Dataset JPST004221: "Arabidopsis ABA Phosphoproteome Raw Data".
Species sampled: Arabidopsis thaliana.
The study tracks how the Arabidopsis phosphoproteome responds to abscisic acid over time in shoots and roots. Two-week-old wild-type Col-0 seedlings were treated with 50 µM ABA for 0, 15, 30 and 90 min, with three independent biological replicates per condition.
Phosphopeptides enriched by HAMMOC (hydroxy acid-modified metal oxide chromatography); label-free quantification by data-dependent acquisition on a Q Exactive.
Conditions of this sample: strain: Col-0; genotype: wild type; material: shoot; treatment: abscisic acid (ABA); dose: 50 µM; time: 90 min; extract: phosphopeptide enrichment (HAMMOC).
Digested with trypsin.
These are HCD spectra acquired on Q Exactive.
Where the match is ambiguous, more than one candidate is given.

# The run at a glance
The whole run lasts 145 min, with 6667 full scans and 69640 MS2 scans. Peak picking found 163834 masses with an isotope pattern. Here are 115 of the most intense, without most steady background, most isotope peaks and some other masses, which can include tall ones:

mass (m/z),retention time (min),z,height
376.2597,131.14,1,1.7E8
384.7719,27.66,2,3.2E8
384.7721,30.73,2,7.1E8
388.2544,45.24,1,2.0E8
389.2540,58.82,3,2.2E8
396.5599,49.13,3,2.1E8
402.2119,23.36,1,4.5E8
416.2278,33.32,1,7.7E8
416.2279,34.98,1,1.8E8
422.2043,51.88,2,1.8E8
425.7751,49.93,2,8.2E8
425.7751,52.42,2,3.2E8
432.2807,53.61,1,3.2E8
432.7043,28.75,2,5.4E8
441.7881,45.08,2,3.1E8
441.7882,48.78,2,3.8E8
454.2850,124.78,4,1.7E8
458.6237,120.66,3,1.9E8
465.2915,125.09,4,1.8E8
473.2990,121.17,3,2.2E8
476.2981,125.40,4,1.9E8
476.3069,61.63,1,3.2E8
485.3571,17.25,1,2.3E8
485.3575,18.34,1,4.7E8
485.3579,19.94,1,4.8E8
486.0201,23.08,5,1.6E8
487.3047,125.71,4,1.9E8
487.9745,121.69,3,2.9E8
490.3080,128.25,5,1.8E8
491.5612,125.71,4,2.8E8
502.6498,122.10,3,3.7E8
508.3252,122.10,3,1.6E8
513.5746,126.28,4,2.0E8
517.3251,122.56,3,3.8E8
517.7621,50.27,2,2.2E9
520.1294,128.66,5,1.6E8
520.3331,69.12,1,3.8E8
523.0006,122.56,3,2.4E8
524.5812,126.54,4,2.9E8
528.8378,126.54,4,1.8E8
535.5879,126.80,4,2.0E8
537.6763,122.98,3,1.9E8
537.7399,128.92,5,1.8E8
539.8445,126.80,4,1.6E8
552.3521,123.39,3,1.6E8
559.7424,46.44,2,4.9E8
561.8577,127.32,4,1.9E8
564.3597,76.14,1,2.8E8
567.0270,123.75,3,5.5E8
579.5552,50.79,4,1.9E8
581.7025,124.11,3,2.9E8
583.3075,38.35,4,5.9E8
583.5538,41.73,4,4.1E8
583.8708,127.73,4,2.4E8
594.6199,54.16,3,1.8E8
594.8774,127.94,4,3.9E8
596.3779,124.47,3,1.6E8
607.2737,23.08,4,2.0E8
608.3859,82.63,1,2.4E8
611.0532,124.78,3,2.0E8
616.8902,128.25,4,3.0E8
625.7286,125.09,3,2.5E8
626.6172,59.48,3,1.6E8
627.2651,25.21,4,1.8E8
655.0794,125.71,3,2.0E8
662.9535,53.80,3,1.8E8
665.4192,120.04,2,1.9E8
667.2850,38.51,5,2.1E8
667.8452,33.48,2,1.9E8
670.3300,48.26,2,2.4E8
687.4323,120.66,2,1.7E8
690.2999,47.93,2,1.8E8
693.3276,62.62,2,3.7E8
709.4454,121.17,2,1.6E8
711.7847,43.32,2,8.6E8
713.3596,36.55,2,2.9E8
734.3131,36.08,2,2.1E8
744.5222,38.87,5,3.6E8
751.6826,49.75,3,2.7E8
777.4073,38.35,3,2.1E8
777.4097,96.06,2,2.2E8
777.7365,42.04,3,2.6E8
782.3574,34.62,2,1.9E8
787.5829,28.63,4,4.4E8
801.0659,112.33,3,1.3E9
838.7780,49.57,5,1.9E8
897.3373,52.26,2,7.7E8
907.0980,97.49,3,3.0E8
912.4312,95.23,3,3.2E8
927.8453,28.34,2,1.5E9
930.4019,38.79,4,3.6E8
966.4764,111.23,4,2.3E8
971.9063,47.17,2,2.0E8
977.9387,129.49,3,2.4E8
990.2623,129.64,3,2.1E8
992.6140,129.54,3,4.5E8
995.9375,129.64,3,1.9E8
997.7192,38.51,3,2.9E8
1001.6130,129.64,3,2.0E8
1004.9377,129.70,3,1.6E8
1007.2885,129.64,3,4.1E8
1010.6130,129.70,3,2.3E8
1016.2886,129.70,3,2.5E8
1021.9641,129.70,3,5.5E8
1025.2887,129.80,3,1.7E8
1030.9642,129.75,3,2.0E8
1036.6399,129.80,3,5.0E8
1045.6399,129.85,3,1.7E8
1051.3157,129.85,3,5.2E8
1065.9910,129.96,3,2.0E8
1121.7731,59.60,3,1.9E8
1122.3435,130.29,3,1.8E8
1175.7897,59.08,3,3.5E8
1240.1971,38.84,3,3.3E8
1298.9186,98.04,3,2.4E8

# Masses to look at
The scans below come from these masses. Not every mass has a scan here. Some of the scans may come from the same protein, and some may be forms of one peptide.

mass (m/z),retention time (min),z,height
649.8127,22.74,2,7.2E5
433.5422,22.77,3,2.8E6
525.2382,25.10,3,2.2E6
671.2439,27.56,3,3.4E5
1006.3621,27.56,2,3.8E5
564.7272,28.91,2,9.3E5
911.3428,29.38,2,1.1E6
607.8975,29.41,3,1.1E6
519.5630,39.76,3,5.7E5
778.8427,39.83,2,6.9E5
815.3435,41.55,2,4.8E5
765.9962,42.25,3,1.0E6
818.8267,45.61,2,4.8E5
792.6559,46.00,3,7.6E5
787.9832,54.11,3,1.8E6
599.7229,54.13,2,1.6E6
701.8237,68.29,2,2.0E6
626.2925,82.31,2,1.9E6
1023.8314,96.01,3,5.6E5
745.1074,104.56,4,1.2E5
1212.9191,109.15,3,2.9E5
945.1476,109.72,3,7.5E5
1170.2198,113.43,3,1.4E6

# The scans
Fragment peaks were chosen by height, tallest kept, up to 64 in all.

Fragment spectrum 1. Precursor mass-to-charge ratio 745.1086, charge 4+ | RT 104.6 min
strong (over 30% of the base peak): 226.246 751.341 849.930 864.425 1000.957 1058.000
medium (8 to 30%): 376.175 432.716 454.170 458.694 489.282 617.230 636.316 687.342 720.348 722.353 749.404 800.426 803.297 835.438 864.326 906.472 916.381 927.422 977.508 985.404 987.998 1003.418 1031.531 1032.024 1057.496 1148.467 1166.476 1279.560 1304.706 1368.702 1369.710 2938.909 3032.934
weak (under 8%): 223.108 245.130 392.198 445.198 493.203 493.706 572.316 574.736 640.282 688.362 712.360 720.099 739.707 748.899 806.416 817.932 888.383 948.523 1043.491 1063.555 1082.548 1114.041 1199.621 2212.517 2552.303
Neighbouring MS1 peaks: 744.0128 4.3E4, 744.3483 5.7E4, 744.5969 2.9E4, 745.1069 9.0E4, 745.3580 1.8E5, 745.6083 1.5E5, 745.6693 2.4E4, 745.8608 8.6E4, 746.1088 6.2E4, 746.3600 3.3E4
Annotation:
751.341: y6
864.425: y7
849.930: y14^2
1000.957: b18^2
1058.000: b19^2 iso1
916.381: b9
687.342: y6-64
636.316: y5
1057.496: b19^2
489.282: y4
1003.418: b10
1166.476: b11
927.422: b17^2
1279.560: b12
906.472: y15^2
432.716: y7^2
1148.467: b11-18
803.297: b8
985.404: b10-18
1369.710: y11 iso1
800.426: y7-64
987.998: y16^2
376.175: y6^2
749.404: y12^2 iso1
458.694: b9^2
977.508: y8
1368.702: y11
1304.706: y11-64
617.230: b6
454.170: b5
806.416: y13^2
817.932: y14-64^2
888.383: a9
245.130: internal-PF
748.899: y12^2
572.316: y5-64
640.282: b12^2
392.198: internal-PFF
1114.041: b20^2
574.736: b11-18^2
493.203: b10-18^2
Candidate: SGGHDYEGLSYISDKPFFILDM[+15.9949]SNLR 0.99

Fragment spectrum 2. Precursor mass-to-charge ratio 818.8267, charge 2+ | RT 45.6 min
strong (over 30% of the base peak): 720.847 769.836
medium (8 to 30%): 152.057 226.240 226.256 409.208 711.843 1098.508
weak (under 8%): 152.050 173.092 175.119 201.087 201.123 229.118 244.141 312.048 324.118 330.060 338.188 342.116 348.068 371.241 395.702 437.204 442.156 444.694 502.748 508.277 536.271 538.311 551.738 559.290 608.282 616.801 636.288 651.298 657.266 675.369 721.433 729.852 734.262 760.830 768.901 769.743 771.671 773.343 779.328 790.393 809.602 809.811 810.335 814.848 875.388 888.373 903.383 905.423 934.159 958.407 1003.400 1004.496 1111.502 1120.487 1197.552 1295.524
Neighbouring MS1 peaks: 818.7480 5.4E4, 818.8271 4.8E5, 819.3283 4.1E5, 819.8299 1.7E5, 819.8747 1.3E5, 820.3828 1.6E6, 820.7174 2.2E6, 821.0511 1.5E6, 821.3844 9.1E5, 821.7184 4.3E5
Annotation:
769.836: prec-98^2
409.208: a4
437.204: b4
903.383: b8
244.141: y2-98
175.119: y1
809.811: prec-18^2
536.271: b5
636.288: y5-98
1003.400: y8-98
773.343: y6-98
1197.552: b11-98
734.262: y5
875.388: a8
508.277: a5
551.738: y9-98^2
888.373: y7-98
342.116: y2
608.282: y10-98^2
1295.524: b11
657.266: y10^2
651.298: b6
444.694: y7-98^2
324.118: b3
Candidate: [-17.0265]-QPDIVDDHPS[+79.9663]KS[+79.9663]R 0.99

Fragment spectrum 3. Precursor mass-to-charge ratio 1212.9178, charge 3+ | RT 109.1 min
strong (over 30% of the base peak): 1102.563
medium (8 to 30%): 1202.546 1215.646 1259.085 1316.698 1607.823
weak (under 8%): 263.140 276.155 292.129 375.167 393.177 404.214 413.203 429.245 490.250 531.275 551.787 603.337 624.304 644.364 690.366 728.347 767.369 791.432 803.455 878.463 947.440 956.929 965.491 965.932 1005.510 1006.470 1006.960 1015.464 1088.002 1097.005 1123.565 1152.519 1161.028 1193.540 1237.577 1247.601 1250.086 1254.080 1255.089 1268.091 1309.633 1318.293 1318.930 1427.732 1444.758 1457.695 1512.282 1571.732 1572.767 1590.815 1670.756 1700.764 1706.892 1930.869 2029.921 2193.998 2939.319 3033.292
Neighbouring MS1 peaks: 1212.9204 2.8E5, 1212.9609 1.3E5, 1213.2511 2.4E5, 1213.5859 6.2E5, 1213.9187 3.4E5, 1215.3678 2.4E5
Annotation:
1102.563: y10
1316.698: y12
1215.646: y11
1202.546: b22-18^2
1607.823: y14
1259.085: b23-18^2
1444.758: y13
791.432: b7
965.932: b18^2
2029.921: b19
551.787: y10^2
490.250: y4
1015.464: b19^2
1930.869: b18
1161.028: b21^2
375.167: internal-YQT-18
1268.091: b23^2
690.366: y6
644.364: b6
1427.732: y13-17
1309.633: b13
1123.565: b11
956.929: b18-18^2
603.337: y5
878.463: b8
393.177: internal-YQT
1571.732: b15
965.491: b9
1005.510: y9
1152.519: b21-17^2
1088.002: b20-18^2
803.455: y7
1097.005: b20^2
1006.960: b19-17^2
531.275: b5
413.203: internal-IPSD
1700.764: b16
1706.892: y15
292.129: internal-YQ
276.155: y2
1006.470: b19-18^2
1590.815: y14-17
263.140: internal-VY
Candidate: KTVSDIFSSGTGEFDETEVYQTIPSDLSIDVEK 0.99

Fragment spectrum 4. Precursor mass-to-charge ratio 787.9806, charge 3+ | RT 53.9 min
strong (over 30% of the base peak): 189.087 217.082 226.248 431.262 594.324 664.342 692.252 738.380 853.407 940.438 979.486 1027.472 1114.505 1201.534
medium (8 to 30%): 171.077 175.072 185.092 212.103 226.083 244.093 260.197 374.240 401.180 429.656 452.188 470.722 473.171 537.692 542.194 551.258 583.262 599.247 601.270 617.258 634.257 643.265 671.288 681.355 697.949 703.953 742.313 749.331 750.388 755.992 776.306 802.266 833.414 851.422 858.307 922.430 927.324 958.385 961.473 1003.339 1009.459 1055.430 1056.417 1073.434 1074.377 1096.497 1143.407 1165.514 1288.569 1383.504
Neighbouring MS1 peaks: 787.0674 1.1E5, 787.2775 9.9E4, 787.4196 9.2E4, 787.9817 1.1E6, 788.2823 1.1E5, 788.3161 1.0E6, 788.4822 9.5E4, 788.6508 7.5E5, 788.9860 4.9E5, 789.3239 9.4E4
Annotation:
940.438: y9
738.380: y7
853.407: y8
1027.472: y10
217.082: b2
189.087: a2
1201.534: y12
431.262: y4
1114.505: y11
594.324: y5
1288.569: y13
175.072: internal-SS
617.258: b6-98
681.355: y6
1074.377: b10
1003.339: b9
260.197: y2
1073.434: y21^2
374.240: y3
1009.459: y10-18
470.722: y9^2
1143.407: b11-18
601.270: y12^2
185.092: internal-PS
922.430: y9-18
802.266: b7
1096.497: y11-18
Candidate: SEPSS[+79.9663]FSSNASSSSSDGSYGNLK 0.45; alternatively SEPS[+79.9663]SFSSNASSSSSDGSYGNLK 0.30; alternatively SEPSSFS[+79.9663]SNASSSSSDGSYGNLK 0.10

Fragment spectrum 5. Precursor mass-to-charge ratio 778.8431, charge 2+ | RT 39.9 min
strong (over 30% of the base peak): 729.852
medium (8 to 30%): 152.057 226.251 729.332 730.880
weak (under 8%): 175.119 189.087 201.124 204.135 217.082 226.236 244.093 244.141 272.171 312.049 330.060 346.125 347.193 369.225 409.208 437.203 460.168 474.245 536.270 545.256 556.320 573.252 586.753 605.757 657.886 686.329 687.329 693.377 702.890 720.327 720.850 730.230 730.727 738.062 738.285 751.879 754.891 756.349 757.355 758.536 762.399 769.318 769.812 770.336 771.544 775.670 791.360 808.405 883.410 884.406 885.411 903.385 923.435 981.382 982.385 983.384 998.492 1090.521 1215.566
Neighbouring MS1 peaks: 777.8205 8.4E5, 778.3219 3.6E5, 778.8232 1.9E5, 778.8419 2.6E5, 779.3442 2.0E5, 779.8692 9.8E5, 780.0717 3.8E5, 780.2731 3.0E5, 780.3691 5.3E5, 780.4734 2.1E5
Compared with scan 2, this peptide measures about 79.97 Da lighter. The peaks in common include scan 2's b4, b5, b8 and y1. Shifted by that mass: scan 2's b11 to 1215.566.
Annotation:
729.852: prec-98^2
556.320: y5-98
409.208: a4
923.435: y8-98
437.203: b4
175.119: y1
903.385: b8
693.377: y6-98
244.141: y2-98
1215.566: b11
791.360: y6
347.193: y6-98^2
536.270: b5
808.405: y7-98
Candidate: [-17.0265]-QPDIVDDHPSKS[+79.9663]R 0.90; alternatively [-17.0265]-QPDIVDDHPS[+79.9663]KSR 0.05

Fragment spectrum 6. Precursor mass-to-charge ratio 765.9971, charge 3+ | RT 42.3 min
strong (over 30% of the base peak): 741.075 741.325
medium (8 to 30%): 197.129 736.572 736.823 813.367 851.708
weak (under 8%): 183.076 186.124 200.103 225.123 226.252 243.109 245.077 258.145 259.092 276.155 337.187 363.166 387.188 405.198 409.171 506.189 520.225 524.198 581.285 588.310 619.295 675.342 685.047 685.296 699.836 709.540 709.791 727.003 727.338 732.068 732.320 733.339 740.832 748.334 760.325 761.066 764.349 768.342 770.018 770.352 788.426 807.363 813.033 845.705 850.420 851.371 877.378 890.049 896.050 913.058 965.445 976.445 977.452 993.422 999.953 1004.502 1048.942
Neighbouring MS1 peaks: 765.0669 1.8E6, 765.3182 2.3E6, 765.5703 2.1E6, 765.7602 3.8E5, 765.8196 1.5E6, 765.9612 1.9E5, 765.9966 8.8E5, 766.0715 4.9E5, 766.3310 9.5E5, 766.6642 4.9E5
Annotation:
675.342: y6
999.953: y18-98^2
733.339: prec-98^3
200.103: b2
1048.942: y18^2
183.076: b2-17
760.325: prec-17^3
1004.502: y9
588.310: y5
850.420: y15^2
788.426: y7
965.445: y17^2
699.836: y12^2
Candidate: AQS[+79.9663]DDTSLHQETDISSTQPR 0.85

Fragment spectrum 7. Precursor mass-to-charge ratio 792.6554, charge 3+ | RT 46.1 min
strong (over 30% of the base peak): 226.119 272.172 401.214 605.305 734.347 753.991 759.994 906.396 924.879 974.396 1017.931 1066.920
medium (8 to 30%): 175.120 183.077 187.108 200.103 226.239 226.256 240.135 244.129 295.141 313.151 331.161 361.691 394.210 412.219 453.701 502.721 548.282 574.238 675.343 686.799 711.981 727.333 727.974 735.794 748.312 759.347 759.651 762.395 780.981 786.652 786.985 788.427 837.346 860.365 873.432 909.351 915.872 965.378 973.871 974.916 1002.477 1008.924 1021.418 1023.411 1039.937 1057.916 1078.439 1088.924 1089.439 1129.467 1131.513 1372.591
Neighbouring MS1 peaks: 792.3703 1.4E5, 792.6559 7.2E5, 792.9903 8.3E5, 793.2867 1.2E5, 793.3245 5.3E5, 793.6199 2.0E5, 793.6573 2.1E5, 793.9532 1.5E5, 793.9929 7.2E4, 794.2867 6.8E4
Annotation:
272.172: y2
605.305: y5
226.119: b3-18
734.347: y6
401.214: y3
313.151: b4-18
412.219: b5-18
873.432: b9
1002.477: b10
786.985: prec-17^3 iso1
548.282: y4
331.161: b4
244.129: b3
175.120: y1
786.652: prec-17^3
1057.916: y19-17^2
1131.513: b11
686.799: b14-98^2
1372.591: b14-98
Candidate: GSVSVEKGEEES[+79.9663]GDNGEGFEPR isolated at M+1 0.90

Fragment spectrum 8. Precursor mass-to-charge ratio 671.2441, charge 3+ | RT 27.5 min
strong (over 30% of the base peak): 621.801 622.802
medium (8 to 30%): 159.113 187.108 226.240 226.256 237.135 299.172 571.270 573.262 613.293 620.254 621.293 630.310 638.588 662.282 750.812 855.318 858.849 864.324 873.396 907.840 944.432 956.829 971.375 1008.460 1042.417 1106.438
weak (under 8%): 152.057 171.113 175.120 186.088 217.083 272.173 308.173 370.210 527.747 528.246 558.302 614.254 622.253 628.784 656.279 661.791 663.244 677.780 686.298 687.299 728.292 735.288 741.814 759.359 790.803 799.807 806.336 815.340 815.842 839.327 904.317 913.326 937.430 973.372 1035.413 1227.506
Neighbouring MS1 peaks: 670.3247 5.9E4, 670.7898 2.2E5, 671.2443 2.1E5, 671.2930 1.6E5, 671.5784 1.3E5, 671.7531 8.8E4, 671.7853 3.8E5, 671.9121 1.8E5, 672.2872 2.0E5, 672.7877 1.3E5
Annotation:
907.840: y15-98^2
956.829: y15^2
187.108: b2
159.113: a2
638.588: prec-98^3
864.324: y14-98^2
620.254: y10-98^2
799.807: y13-98^2
913.326: y14^2
175.120: y1
735.288: y12-98^2
677.780: y11-98^2
904.317: y14-18^2
Candidate: VSEEDDGS[+79.9663]ES[+79.9663]EEERVR 0.90

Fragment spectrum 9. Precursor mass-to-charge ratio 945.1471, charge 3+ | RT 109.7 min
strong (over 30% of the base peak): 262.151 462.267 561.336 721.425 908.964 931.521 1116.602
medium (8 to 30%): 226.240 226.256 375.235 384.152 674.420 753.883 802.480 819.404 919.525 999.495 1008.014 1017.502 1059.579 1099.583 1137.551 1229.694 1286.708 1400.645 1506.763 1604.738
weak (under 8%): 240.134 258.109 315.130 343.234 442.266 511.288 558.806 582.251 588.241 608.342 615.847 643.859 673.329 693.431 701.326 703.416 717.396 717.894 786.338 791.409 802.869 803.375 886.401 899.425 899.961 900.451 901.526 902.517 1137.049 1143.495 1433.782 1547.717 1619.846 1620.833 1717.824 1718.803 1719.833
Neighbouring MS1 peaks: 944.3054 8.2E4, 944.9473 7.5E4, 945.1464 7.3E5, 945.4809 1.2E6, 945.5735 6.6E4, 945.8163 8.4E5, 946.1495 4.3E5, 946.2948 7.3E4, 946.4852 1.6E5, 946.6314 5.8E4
Annotation:
1116.602: y10
462.267: y4
908.964: y18^2
561.336: y5
721.425: b8-98
931.521: y8
262.151: y2
1017.502: b10
919.525: b10-98
802.480: y7
1286.708: y12
674.420: y6
999.495: b10-18
1059.579: y9
1008.014: y20^2
384.152: internal-PGGGD
1604.738: b17
375.235: y3
819.404: b8
1400.645: b15
1099.583: y10-17
1229.694: y11
1506.763: b17-98
900.451: y18-17^2
511.288: b6-98
643.859: y12^2
791.409: a8
558.806: y10^2
1717.824: b18
1433.782: y13
258.109: internal-QE
442.266: b5
240.134: b3-18
315.130: internal-GQE
717.396: y13^2
717.894: y13^2 iso1
608.342: b7-98
1619.846: b18-98
899.961: y18-18^2
1547.717: b16
Candidate: VTGIAS[+79.9663]PLPTPGGGDFGIGQEQIVSISR 0.98

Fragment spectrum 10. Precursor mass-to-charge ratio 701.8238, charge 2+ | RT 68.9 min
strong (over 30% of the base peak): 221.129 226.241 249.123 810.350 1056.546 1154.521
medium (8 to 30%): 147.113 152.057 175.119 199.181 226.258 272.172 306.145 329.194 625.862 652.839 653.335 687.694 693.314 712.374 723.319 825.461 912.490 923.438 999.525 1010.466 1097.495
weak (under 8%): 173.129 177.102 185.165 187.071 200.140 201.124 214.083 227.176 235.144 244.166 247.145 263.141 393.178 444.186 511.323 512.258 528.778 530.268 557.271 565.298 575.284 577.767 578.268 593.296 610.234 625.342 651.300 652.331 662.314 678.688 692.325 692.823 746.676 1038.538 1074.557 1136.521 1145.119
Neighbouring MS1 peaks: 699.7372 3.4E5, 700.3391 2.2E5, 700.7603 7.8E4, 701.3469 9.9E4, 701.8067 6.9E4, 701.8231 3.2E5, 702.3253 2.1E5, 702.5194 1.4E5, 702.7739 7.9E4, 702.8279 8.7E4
Annotation:
221.129: a2
1056.546: y11-98
1154.521: y11
810.350: y7
249.123: b2
712.374: y7-98
653.335: prec-98^2 iso1
1010.466: y9
652.839: prec-98^2
306.145: b3
912.490: y9-98
693.314: prec-17^2
723.319: y6
329.194: y3
1097.495: y10
999.525: y10-98
923.438: y8
272.172: y2
825.461: y8-98
175.119: y1
625.342: y6-98
173.129: internal-SL-28
512.258: y5-98
692.823: prec-18^2
651.300: y12^2
201.124: internal-SL
393.178: b4
610.234: y5
578.268: y11^2 iso1
528.778: y11-98^2
1136.521: y11-18
575.284: b6-18
577.767: y11^2
565.298: a6
593.296: b6
662.314: b7-18
Candidate: TFGSSLSLNS[+79.9663]GPR 0.99

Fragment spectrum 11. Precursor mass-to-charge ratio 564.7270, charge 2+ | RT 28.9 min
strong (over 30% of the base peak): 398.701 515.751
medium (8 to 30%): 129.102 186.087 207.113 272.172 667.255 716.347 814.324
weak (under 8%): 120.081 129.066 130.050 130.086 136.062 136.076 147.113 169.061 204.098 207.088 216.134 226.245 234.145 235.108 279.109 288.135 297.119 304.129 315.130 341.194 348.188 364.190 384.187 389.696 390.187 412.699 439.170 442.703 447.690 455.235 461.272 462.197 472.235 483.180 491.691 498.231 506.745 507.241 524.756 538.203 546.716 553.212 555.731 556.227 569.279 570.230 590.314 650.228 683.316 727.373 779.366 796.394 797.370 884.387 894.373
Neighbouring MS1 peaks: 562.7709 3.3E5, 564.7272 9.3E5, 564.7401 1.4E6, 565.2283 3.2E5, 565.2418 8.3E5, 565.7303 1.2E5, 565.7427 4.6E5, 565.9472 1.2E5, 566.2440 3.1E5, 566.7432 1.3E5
Annotation:
814.324: y6
272.172: y2
716.347: y6-98
667.255: y5
169.061: b2-18
569.279: y5-98
315.130: b3
491.691: y8-17^2
297.119: b3-18
553.212: y4
120.081: imm F
455.235: y4-98
439.170: y3
650.228: y5-17
462.197: b4
130.050: b1
341.194: y3-98
Candidate: [+42.0106]-SGQFNNS[+79.9663]PR 0.99

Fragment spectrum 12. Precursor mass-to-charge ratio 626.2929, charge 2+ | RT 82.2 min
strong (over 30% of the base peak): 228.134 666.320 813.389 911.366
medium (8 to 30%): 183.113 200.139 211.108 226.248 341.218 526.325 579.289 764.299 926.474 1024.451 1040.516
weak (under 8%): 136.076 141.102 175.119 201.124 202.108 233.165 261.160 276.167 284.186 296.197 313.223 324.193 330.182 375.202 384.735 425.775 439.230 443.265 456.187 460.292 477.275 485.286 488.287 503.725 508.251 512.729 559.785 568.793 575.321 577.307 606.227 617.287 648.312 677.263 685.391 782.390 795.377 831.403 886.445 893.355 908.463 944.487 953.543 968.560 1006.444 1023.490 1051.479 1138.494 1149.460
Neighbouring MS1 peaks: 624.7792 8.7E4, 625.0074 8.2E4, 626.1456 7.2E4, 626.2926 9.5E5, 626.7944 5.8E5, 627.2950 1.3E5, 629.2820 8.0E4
Annotation:
228.134: b2
813.389: y7-98
666.320: y6-98
911.366: y7
926.474: y8-98
764.299: y6
341.218: b3
1024.451: y8
200.139: a2
579.289: y5-98
211.108: b2-17
1040.516: y9-98
1138.494: y9
175.119: y1
233.165: internal-IF-28
508.251: y4-98
512.729: y8^2
261.160: internal-IF
606.227: y4
677.263: y5
577.307: prec-98^2
439.230: y3
375.202: internal-NIF
893.355: y7-18
276.167: y2
617.287: prec-18^2
313.223: a3
488.287: b4
136.076: imm Y
324.193: b3-17
460.292: a4
1006.444: y8-18
456.187: y7^2
503.725: y8-18^2
575.321: b5
Candidate: INIFSAS[+79.9663]YTR 0.99

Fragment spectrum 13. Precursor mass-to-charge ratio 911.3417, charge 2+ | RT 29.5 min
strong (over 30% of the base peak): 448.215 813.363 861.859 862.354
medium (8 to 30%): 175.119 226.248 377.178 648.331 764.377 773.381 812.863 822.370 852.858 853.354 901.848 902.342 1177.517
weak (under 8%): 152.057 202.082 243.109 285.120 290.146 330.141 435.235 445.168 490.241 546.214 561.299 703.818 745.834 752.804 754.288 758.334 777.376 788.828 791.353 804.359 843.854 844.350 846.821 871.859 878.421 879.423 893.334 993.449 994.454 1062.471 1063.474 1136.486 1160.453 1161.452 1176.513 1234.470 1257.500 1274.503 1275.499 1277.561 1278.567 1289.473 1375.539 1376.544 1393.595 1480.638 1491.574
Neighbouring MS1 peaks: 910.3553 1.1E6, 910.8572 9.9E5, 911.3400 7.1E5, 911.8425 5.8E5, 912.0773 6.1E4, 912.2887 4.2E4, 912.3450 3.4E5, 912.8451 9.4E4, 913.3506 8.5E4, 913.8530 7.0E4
Annotation:
862.354: prec-98^2
902.342: prec-18^2
175.119: y1
490.241: b4-98
435.235: y3
1234.470: y9
754.288: b6-98
758.334: y5
1136.486: y9-98
1289.473: b10-98
Candidate: YRTS[+79.9663]PS[+79.9663]PDRS[+79.9663]PYR 0.70; alternatively YRT[+79.9663]SPS[+79.9663]PDRS[+79.9663]PYR 0.05

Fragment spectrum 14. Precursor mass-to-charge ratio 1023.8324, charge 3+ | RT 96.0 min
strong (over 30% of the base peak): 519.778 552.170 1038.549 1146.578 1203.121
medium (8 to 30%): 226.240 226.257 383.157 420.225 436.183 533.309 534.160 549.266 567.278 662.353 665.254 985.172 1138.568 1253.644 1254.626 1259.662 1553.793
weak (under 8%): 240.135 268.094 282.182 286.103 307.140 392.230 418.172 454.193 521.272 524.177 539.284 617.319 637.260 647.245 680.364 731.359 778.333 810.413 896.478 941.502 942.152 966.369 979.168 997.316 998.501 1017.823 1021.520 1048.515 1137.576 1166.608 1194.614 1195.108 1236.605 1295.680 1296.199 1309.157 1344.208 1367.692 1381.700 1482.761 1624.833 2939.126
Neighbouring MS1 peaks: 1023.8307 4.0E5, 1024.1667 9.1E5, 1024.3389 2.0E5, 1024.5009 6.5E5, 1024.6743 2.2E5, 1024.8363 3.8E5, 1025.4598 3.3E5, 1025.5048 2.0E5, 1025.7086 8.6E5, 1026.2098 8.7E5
Annotation:
1146.578: y21^2
1203.121: y22^2
1038.549: y9
552.170: b5
519.778: y9^2
665.254: b6
383.157: b4-98
567.278: b6-98
1253.644: y11
534.160: b5-18
1259.662: y23^2
1553.793: y14
454.193: b5-98
1195.108: y22-17^2 iso1
1624.833: y15
1048.515: y19^2
941.502: y8
524.177: a5
778.333: b7
282.182: internal-PAI
731.359: y6
1137.576: y21-18^2
1381.700: y12
1236.605: y11-17
637.260: a6
1021.520: y9-17
647.245: b6-18
1194.614: y22-17^2
1166.608: y10
680.364: b7-98
286.103: b3-98
1017.823: prec-18^3
617.319: y5
Candidate: [+42.0106]-SSS[+79.9663]PAILPVTNQQAATQSQPPINSHAFR 0.75; alternatively [+42.0106]-SS[+79.9663]SPAILPVTNQQAATQSQPPINSHAFR 0.15; alternatively [+42.0106]-S[+79.9663]SSPAILPVTNQQAATQSQPPINSHAFR 0.05

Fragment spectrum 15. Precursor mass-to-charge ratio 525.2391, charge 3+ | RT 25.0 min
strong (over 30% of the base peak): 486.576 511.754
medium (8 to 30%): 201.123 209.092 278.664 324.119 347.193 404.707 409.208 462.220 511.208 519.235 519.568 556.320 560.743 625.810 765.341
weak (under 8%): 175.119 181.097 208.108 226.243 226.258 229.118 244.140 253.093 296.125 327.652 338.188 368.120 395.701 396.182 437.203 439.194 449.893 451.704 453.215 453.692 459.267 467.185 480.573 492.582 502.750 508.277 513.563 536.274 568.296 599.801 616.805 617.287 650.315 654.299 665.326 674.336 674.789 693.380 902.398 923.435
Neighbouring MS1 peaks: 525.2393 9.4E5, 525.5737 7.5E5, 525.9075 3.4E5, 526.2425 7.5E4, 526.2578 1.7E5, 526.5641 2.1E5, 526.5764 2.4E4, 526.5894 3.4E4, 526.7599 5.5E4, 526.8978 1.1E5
Annotation:
511.754: y9-98^2
462.220: y8-98^2
519.568: prec-17^3
519.235: prec-18^3
556.320: y5-98
560.743: y9^2
201.123: internal-DI-28
625.810: y11-98^2
209.092: b2-17
347.193: y6-98^2
404.707: y7-98^2
765.341: b7-18
324.119: b3-17
278.664: y5-98^2
511.208: y8^2
437.203: b4-17
568.296: y10-98^2
650.315: b6-18
451.704: b8-18^2
654.299: y5
902.398: b8-18
175.119: y1
244.140: y2-98
459.267: y4-98
467.185: internal-VDDH
453.692: y7^2
327.652: y5^2
253.093: internal-DH
617.287: y10^2
616.805: b11^2
492.582: prec-98^3
208.108: b2-18
229.118: internal-DI
396.182: y6^2
536.274: b5-17
674.336: y12-98^2
368.120: internal-DDH
923.435: y8-98
693.380: y6-98
Candidate: QPDIVDDHPSKS[+79.9663]R 0.70; alternatively QPDIVDDHPS[+79.9663]KSR 0.25

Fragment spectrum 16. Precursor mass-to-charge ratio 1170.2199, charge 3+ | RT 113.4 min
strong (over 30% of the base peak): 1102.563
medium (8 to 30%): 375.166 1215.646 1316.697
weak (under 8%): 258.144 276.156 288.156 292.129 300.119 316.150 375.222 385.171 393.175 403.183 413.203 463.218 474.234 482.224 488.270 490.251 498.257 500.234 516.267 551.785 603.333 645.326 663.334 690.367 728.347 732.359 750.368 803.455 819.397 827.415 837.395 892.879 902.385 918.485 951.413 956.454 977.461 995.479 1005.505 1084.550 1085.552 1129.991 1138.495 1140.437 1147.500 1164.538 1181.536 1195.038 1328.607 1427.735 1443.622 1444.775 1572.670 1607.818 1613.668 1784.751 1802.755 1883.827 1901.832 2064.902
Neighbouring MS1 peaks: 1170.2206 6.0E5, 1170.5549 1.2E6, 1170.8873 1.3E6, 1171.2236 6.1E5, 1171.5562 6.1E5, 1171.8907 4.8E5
Relative to scan 3, the neutral mass is about 128.09 Da lighter. Shared peaks include that scan's y6, y7, y9, y10, y10^2, y11, y12 and y14. Moved by the same mass: scan 3's b5 to 403.183 (b4 here), b6 to 516.267 (b5 here), b7 to 663.334 (b6 here), b8 to 750.368 (b7 here), b9 to 837.395 (b8 here).
Annotation:
1102.563: y10
1316.697: y12
375.166: internal-YQT-18
1215.646: y11
490.251: y4
516.267: b5
1901.832: b18
551.785: y10^2
1607.818: y14
645.326: b6-18
663.334: b6
292.129: internal-YQ
403.183: b4
1181.536: b12
690.367: y6
1802.755: b17
498.257: b5-18
1427.735: y13-17
803.455: y7
413.203: internal-IPSD
1005.505: y9
1883.827: b18-18
300.119: internal-PSD
488.270: a5
750.368: b7
393.175: internal-YQT
1328.607: b13
316.150: internal-SDI
276.156: y2
1572.670: b15
977.461: b10-18
385.171: b4-18
375.222: y3
732.359: b7-18
918.485: y8
463.218: internal-SDIF
2064.902: b19
603.333: y5
258.144: y2-18
288.156: b3
1784.751: b17-18
1085.552: y10-18 iso1
500.234: internal-PSDLS
1084.550: y10-18
1443.622: b14
837.395: b8
Candidate: TVSDIFSSGTGEFDETEVYQTIPSDLSIDVEK 0.99

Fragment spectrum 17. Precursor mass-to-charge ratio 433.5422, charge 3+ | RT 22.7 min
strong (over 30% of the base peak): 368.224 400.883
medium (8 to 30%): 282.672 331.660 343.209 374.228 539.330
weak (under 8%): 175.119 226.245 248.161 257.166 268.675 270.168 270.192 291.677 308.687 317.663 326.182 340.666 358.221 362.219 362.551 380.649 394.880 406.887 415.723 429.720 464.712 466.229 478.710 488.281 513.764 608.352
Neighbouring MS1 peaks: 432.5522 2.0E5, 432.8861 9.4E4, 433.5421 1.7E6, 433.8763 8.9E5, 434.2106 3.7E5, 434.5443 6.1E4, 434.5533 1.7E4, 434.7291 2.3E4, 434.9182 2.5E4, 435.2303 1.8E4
Annotation:
400.883: prec-98^3
539.330: y5
331.660: b5-98^2
343.209: y3
429.720: b7-98^2
175.119: y1
380.649: b5^2
248.161: b4-98^2
270.168: y5^2
326.182: y3-17
466.229: y8-98^2
608.352: y6-98
478.710: b7^2
513.764: b9-98^2
270.192: b2
Candidate: RIS[+79.9663]RS[+79.9663]PVPAR 0.99

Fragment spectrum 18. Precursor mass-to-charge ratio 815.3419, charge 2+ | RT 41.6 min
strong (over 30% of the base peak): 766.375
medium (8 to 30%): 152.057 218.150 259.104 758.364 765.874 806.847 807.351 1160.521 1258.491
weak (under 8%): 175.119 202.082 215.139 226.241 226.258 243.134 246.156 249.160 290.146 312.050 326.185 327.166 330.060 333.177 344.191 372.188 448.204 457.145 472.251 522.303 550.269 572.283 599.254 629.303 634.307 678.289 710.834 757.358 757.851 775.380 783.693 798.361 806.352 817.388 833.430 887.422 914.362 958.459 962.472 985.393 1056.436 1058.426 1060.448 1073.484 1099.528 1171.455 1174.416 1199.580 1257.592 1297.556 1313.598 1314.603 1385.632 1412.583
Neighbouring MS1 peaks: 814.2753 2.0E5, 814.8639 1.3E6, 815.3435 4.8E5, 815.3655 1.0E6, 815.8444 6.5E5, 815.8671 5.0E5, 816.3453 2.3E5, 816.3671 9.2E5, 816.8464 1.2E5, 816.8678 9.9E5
Annotation:
1160.521: y11-98
259.104: b3
1258.491: y11
914.362: y7
175.119: y1
887.422: y8-98
372.188: b4
985.393: y8
202.082: b2
344.191: a4
958.459: y9-98
1073.484: y10-98
290.146: y2
457.145: y3
1056.436: y9
1171.455: y10
1060.448: b11
472.251: y4-98
Candidate: SNGISDAASEQIS[+79.9663]DR 0.99

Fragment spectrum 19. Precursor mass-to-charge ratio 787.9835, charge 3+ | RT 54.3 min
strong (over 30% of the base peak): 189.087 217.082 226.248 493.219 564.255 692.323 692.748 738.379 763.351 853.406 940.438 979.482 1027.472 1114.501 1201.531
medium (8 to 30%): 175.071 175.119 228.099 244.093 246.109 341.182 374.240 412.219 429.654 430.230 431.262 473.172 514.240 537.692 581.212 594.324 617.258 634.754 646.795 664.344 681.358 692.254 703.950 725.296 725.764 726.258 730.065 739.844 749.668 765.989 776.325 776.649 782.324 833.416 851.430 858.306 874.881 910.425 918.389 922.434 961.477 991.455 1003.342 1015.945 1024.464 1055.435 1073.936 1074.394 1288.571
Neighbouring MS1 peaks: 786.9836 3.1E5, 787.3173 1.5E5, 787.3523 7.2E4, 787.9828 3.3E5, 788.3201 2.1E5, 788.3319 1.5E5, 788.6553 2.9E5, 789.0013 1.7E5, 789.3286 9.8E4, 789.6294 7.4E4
Annotation:
940.438: y9
853.406: y8
1027.472: y10
738.379: y7
189.087: a2
1114.501: y11
217.082: b2
1201.531: y12
431.262: y4
594.324: y5
1288.571: y13
175.071: internal-SS
681.358: y6
341.182: y6^2
246.109: internal-ASS
514.240: y10^2
228.099: internal-ASS-18
1003.342: b9
922.434: y9-18
617.258: b6-98
374.240: y3
Candidate: SEPSS[+79.9663]FSSNASSSSSDGSYGNLK 0.30; alternatively SEPS[+79.9663]SFSSNASSSSSDGSYGNLK 0.30; alternatively SEPSSFS[+79.9663]SNASSSSSDGSYGNLK 0.20; alternatively SEPSSFSS[+79.9663]NASSSSSDGSYGNLK 0.15

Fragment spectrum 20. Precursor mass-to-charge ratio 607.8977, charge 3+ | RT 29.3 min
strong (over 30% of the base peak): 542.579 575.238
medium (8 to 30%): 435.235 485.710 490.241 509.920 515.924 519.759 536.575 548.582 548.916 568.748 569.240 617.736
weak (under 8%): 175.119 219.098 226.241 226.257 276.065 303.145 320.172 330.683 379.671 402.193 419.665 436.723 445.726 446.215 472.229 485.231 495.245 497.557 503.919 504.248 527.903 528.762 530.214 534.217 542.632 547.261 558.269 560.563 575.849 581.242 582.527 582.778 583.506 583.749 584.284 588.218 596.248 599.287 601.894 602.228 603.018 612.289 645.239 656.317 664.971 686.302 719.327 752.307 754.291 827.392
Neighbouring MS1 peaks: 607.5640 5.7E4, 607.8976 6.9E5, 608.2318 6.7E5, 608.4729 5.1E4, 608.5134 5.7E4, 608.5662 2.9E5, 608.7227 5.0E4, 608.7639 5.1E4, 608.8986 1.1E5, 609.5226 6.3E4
Annotation:
575.238: prec-98^3
490.241: b4-98
485.710: y7^2
568.748: y9-98^2
435.235: y3
617.736: y9^2
754.291: b6-98
436.723: y7-98^2
588.218: b4
379.671: y5^2
175.119: y1
602.228: y4
303.145: b2-17
601.894: prec-18^3
645.239: b10-98^2
320.172: b2
330.683: y5-98^2
Candidate: YRTS[+79.9663]PS[+79.9663]PDRS[+79.9663]PYR 0.95

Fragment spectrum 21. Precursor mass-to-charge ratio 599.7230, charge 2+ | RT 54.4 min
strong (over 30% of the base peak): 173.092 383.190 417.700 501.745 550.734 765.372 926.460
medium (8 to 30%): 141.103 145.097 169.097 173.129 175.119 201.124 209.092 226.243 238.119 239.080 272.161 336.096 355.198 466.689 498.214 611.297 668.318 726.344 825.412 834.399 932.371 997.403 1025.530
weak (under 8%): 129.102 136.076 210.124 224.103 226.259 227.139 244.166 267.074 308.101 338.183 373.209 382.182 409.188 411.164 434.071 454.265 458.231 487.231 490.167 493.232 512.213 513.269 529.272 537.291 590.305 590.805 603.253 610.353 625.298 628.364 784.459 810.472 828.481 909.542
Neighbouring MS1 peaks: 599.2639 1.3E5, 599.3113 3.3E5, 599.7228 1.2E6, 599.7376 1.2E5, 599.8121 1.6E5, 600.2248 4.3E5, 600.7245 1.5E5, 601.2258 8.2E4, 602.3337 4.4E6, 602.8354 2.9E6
Annotation:
765.372: y6
417.700: y7-98^2
383.190: y6^2
550.734: prec-98^2
498.214: y3
834.399: y7-98
336.096: b3-98
169.097: b2-98
932.371: y7
611.297: y4
239.080: a2
668.318: y5
175.119: y1
466.689: y7^2
136.076: imm Y
267.074: b2
434.071: b3
338.183: y2
490.167: b5-98
603.253: b6-98
Candidate: S[+79.9663]VS[+79.9663]PGLC[+57.0215]YR 0.99

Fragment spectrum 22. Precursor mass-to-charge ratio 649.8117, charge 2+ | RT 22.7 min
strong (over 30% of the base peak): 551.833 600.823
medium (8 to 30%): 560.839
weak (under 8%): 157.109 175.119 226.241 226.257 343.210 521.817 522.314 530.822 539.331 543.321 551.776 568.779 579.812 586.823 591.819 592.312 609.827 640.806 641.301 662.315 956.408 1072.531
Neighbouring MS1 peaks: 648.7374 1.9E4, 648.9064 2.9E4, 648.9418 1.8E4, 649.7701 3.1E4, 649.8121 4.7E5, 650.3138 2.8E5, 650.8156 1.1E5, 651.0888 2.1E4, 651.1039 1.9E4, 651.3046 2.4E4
Same neutral mass as scan 17, at another charge and at about the same time. The peaks in common include scan 17's y1, y3 and y5.
Annotation:
600.823: prec-98^2
539.331: y5
343.210: y3
175.119: y1
641.301: prec-17^2
662.315: b5-98
640.806: prec-18^2
956.408: b7
157.109: y1-18
Candidate: RIS[+79.9663]RS[+79.9663]PVPAR 0.90

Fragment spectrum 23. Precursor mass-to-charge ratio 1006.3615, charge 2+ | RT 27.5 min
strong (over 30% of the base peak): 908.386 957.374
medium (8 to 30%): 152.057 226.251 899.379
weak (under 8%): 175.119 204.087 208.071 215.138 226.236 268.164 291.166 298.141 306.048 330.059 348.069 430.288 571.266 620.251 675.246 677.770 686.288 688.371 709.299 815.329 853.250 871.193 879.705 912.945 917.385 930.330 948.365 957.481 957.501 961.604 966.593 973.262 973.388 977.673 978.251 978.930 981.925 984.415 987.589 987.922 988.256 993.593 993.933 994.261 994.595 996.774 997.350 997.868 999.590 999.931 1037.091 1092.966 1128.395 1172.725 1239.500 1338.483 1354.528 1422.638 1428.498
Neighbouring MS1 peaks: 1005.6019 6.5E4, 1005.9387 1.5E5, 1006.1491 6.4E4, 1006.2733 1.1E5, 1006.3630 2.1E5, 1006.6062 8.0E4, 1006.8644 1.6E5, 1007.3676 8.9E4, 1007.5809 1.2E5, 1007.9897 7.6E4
Annotation:
957.374: prec-98^2
175.119: y1
620.251: y10-98^2
997.350: prec-18^2
430.288: y3
675.246: b6
688.371: y5
984.415: y7
930.330: b9-98
677.770: y11-98^2
1239.500: y10-98
1354.528: y11-98
298.141: b3-18
Candidate: VSEEDDGS[+79.9663]ES[+79.9663]EEERVR 0.90

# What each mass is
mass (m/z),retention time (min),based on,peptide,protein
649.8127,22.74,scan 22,RIS[+79.9663]RS[+79.9663]PVPAR,CYP95
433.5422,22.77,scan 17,RIS[+79.9663]RS[+79.9663]PVPAR,CYP95
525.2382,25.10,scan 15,QPDIVDDHPSKS[+79.9663]R (site uncertain),CYP95
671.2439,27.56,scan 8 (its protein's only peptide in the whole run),VSEEDDGS[+79.9663]ES[+79.9663]EEERVR,ESP3 (rests on one peptide)
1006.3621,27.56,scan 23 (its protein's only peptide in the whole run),VSEEDDGS[+79.9663]ES[+79.9663]EEERVR,ESP3 (rests on one peptide)
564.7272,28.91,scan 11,[+42.0106]-SGQFNNS[+79.9663]PR,ACA10
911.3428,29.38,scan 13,YRTS[+79.9663]PS[+79.9663]PDRS[+79.9663]PYR (uncertain),"CYP95, if the peptide is right"
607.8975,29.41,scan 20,YRTS[+79.9663]PS[+79.9663]PDRS[+79.9663]PYR,CYP95
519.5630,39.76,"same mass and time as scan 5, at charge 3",[-17.0265]-QPDIVDDHPSKS[+79.9663]R (site uncertain),CYP95
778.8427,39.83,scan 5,[-17.0265]-QPDIVDDHPSKS[+79.9663]R (site uncertain),CYP95
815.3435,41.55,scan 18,SNGISDAASEQIS[+79.9663]DR,CYP95
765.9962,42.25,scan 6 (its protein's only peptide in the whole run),AQS[+79.9663]DDTSLHQETDISSTQPR,KAN1 (rests on one peptide)
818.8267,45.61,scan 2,[-17.0265]-QPDIVDDHPS[+79.9663]KS[+79.9663]R,CYP95
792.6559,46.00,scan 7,GSVSVEKGEEES[+79.9663]GDNGEGFEPR isolated at M+1,hypothetical protein (A0A7G2EL69)
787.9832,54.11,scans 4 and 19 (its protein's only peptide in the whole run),SEPSS[+79.9663]FSSNASSSSSDGSYGNLK (site uncertain),CML35 (rests on one peptide)
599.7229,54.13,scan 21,S[+79.9663]VS[+79.9663]PGLC[+57.0215]YR,CYP95
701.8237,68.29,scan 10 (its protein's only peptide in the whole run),TFGSSLSLNS[+79.9663]GPR,leucine--tRNA ligase (A0A7G2E046) (rests on one peptide)
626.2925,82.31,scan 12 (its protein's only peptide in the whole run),INIFSAS[+79.9663]YTR,hypothetical protein (A0A7G2E8K6) (rests on one peptide)
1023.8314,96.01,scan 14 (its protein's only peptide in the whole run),[+42.0106]-SSS[+79.9663]PAILPVTNQQAATQSQPPINSHAFR (site uncertain),PRA1B2 (rests on one peptide)
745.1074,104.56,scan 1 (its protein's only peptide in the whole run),SGGHDYEGLSYISDKPFFILDM[+15.9949]SNLR,At4g20840 (rests on one peptide)
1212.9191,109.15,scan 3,KTVSDIFSSGTGEFDETEVYQTIPSDLSIDVEK,TIC110
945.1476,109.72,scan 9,VTGIAS[+79.9663]PLPTPGGGDFGIGQEQIVSISR,ACA10
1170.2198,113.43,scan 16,TVSDIFSSGTGEFDETEVYQTIPSDLSIDVEK,TIC110

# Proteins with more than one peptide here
- Scans 2, 5, 15, 17, 18, 20, 21 and 22: 5 peptides of Peptidyl-prolyl cis-trans isomerase CYP95 (CYP95, Q8RWY7). These scans cover residues 351-378, 641-650, 693-705 and 744-752 of its 837 residues. Scan 13 may belong here too.
- Scans 3 and 16: 2 peptides of Protein TIC110, chloroplastic (TIC110, Q8LPR9). These scans cover residues 870-902 of its 1016 residues.
- Scans 9 and 11: 2 peptides of Calcium-transporting ATPase 10, plasma membrane-type (ACA10, Q9SZR1). These scans cover residues 2-10 and 99-126 of its 1069 residues.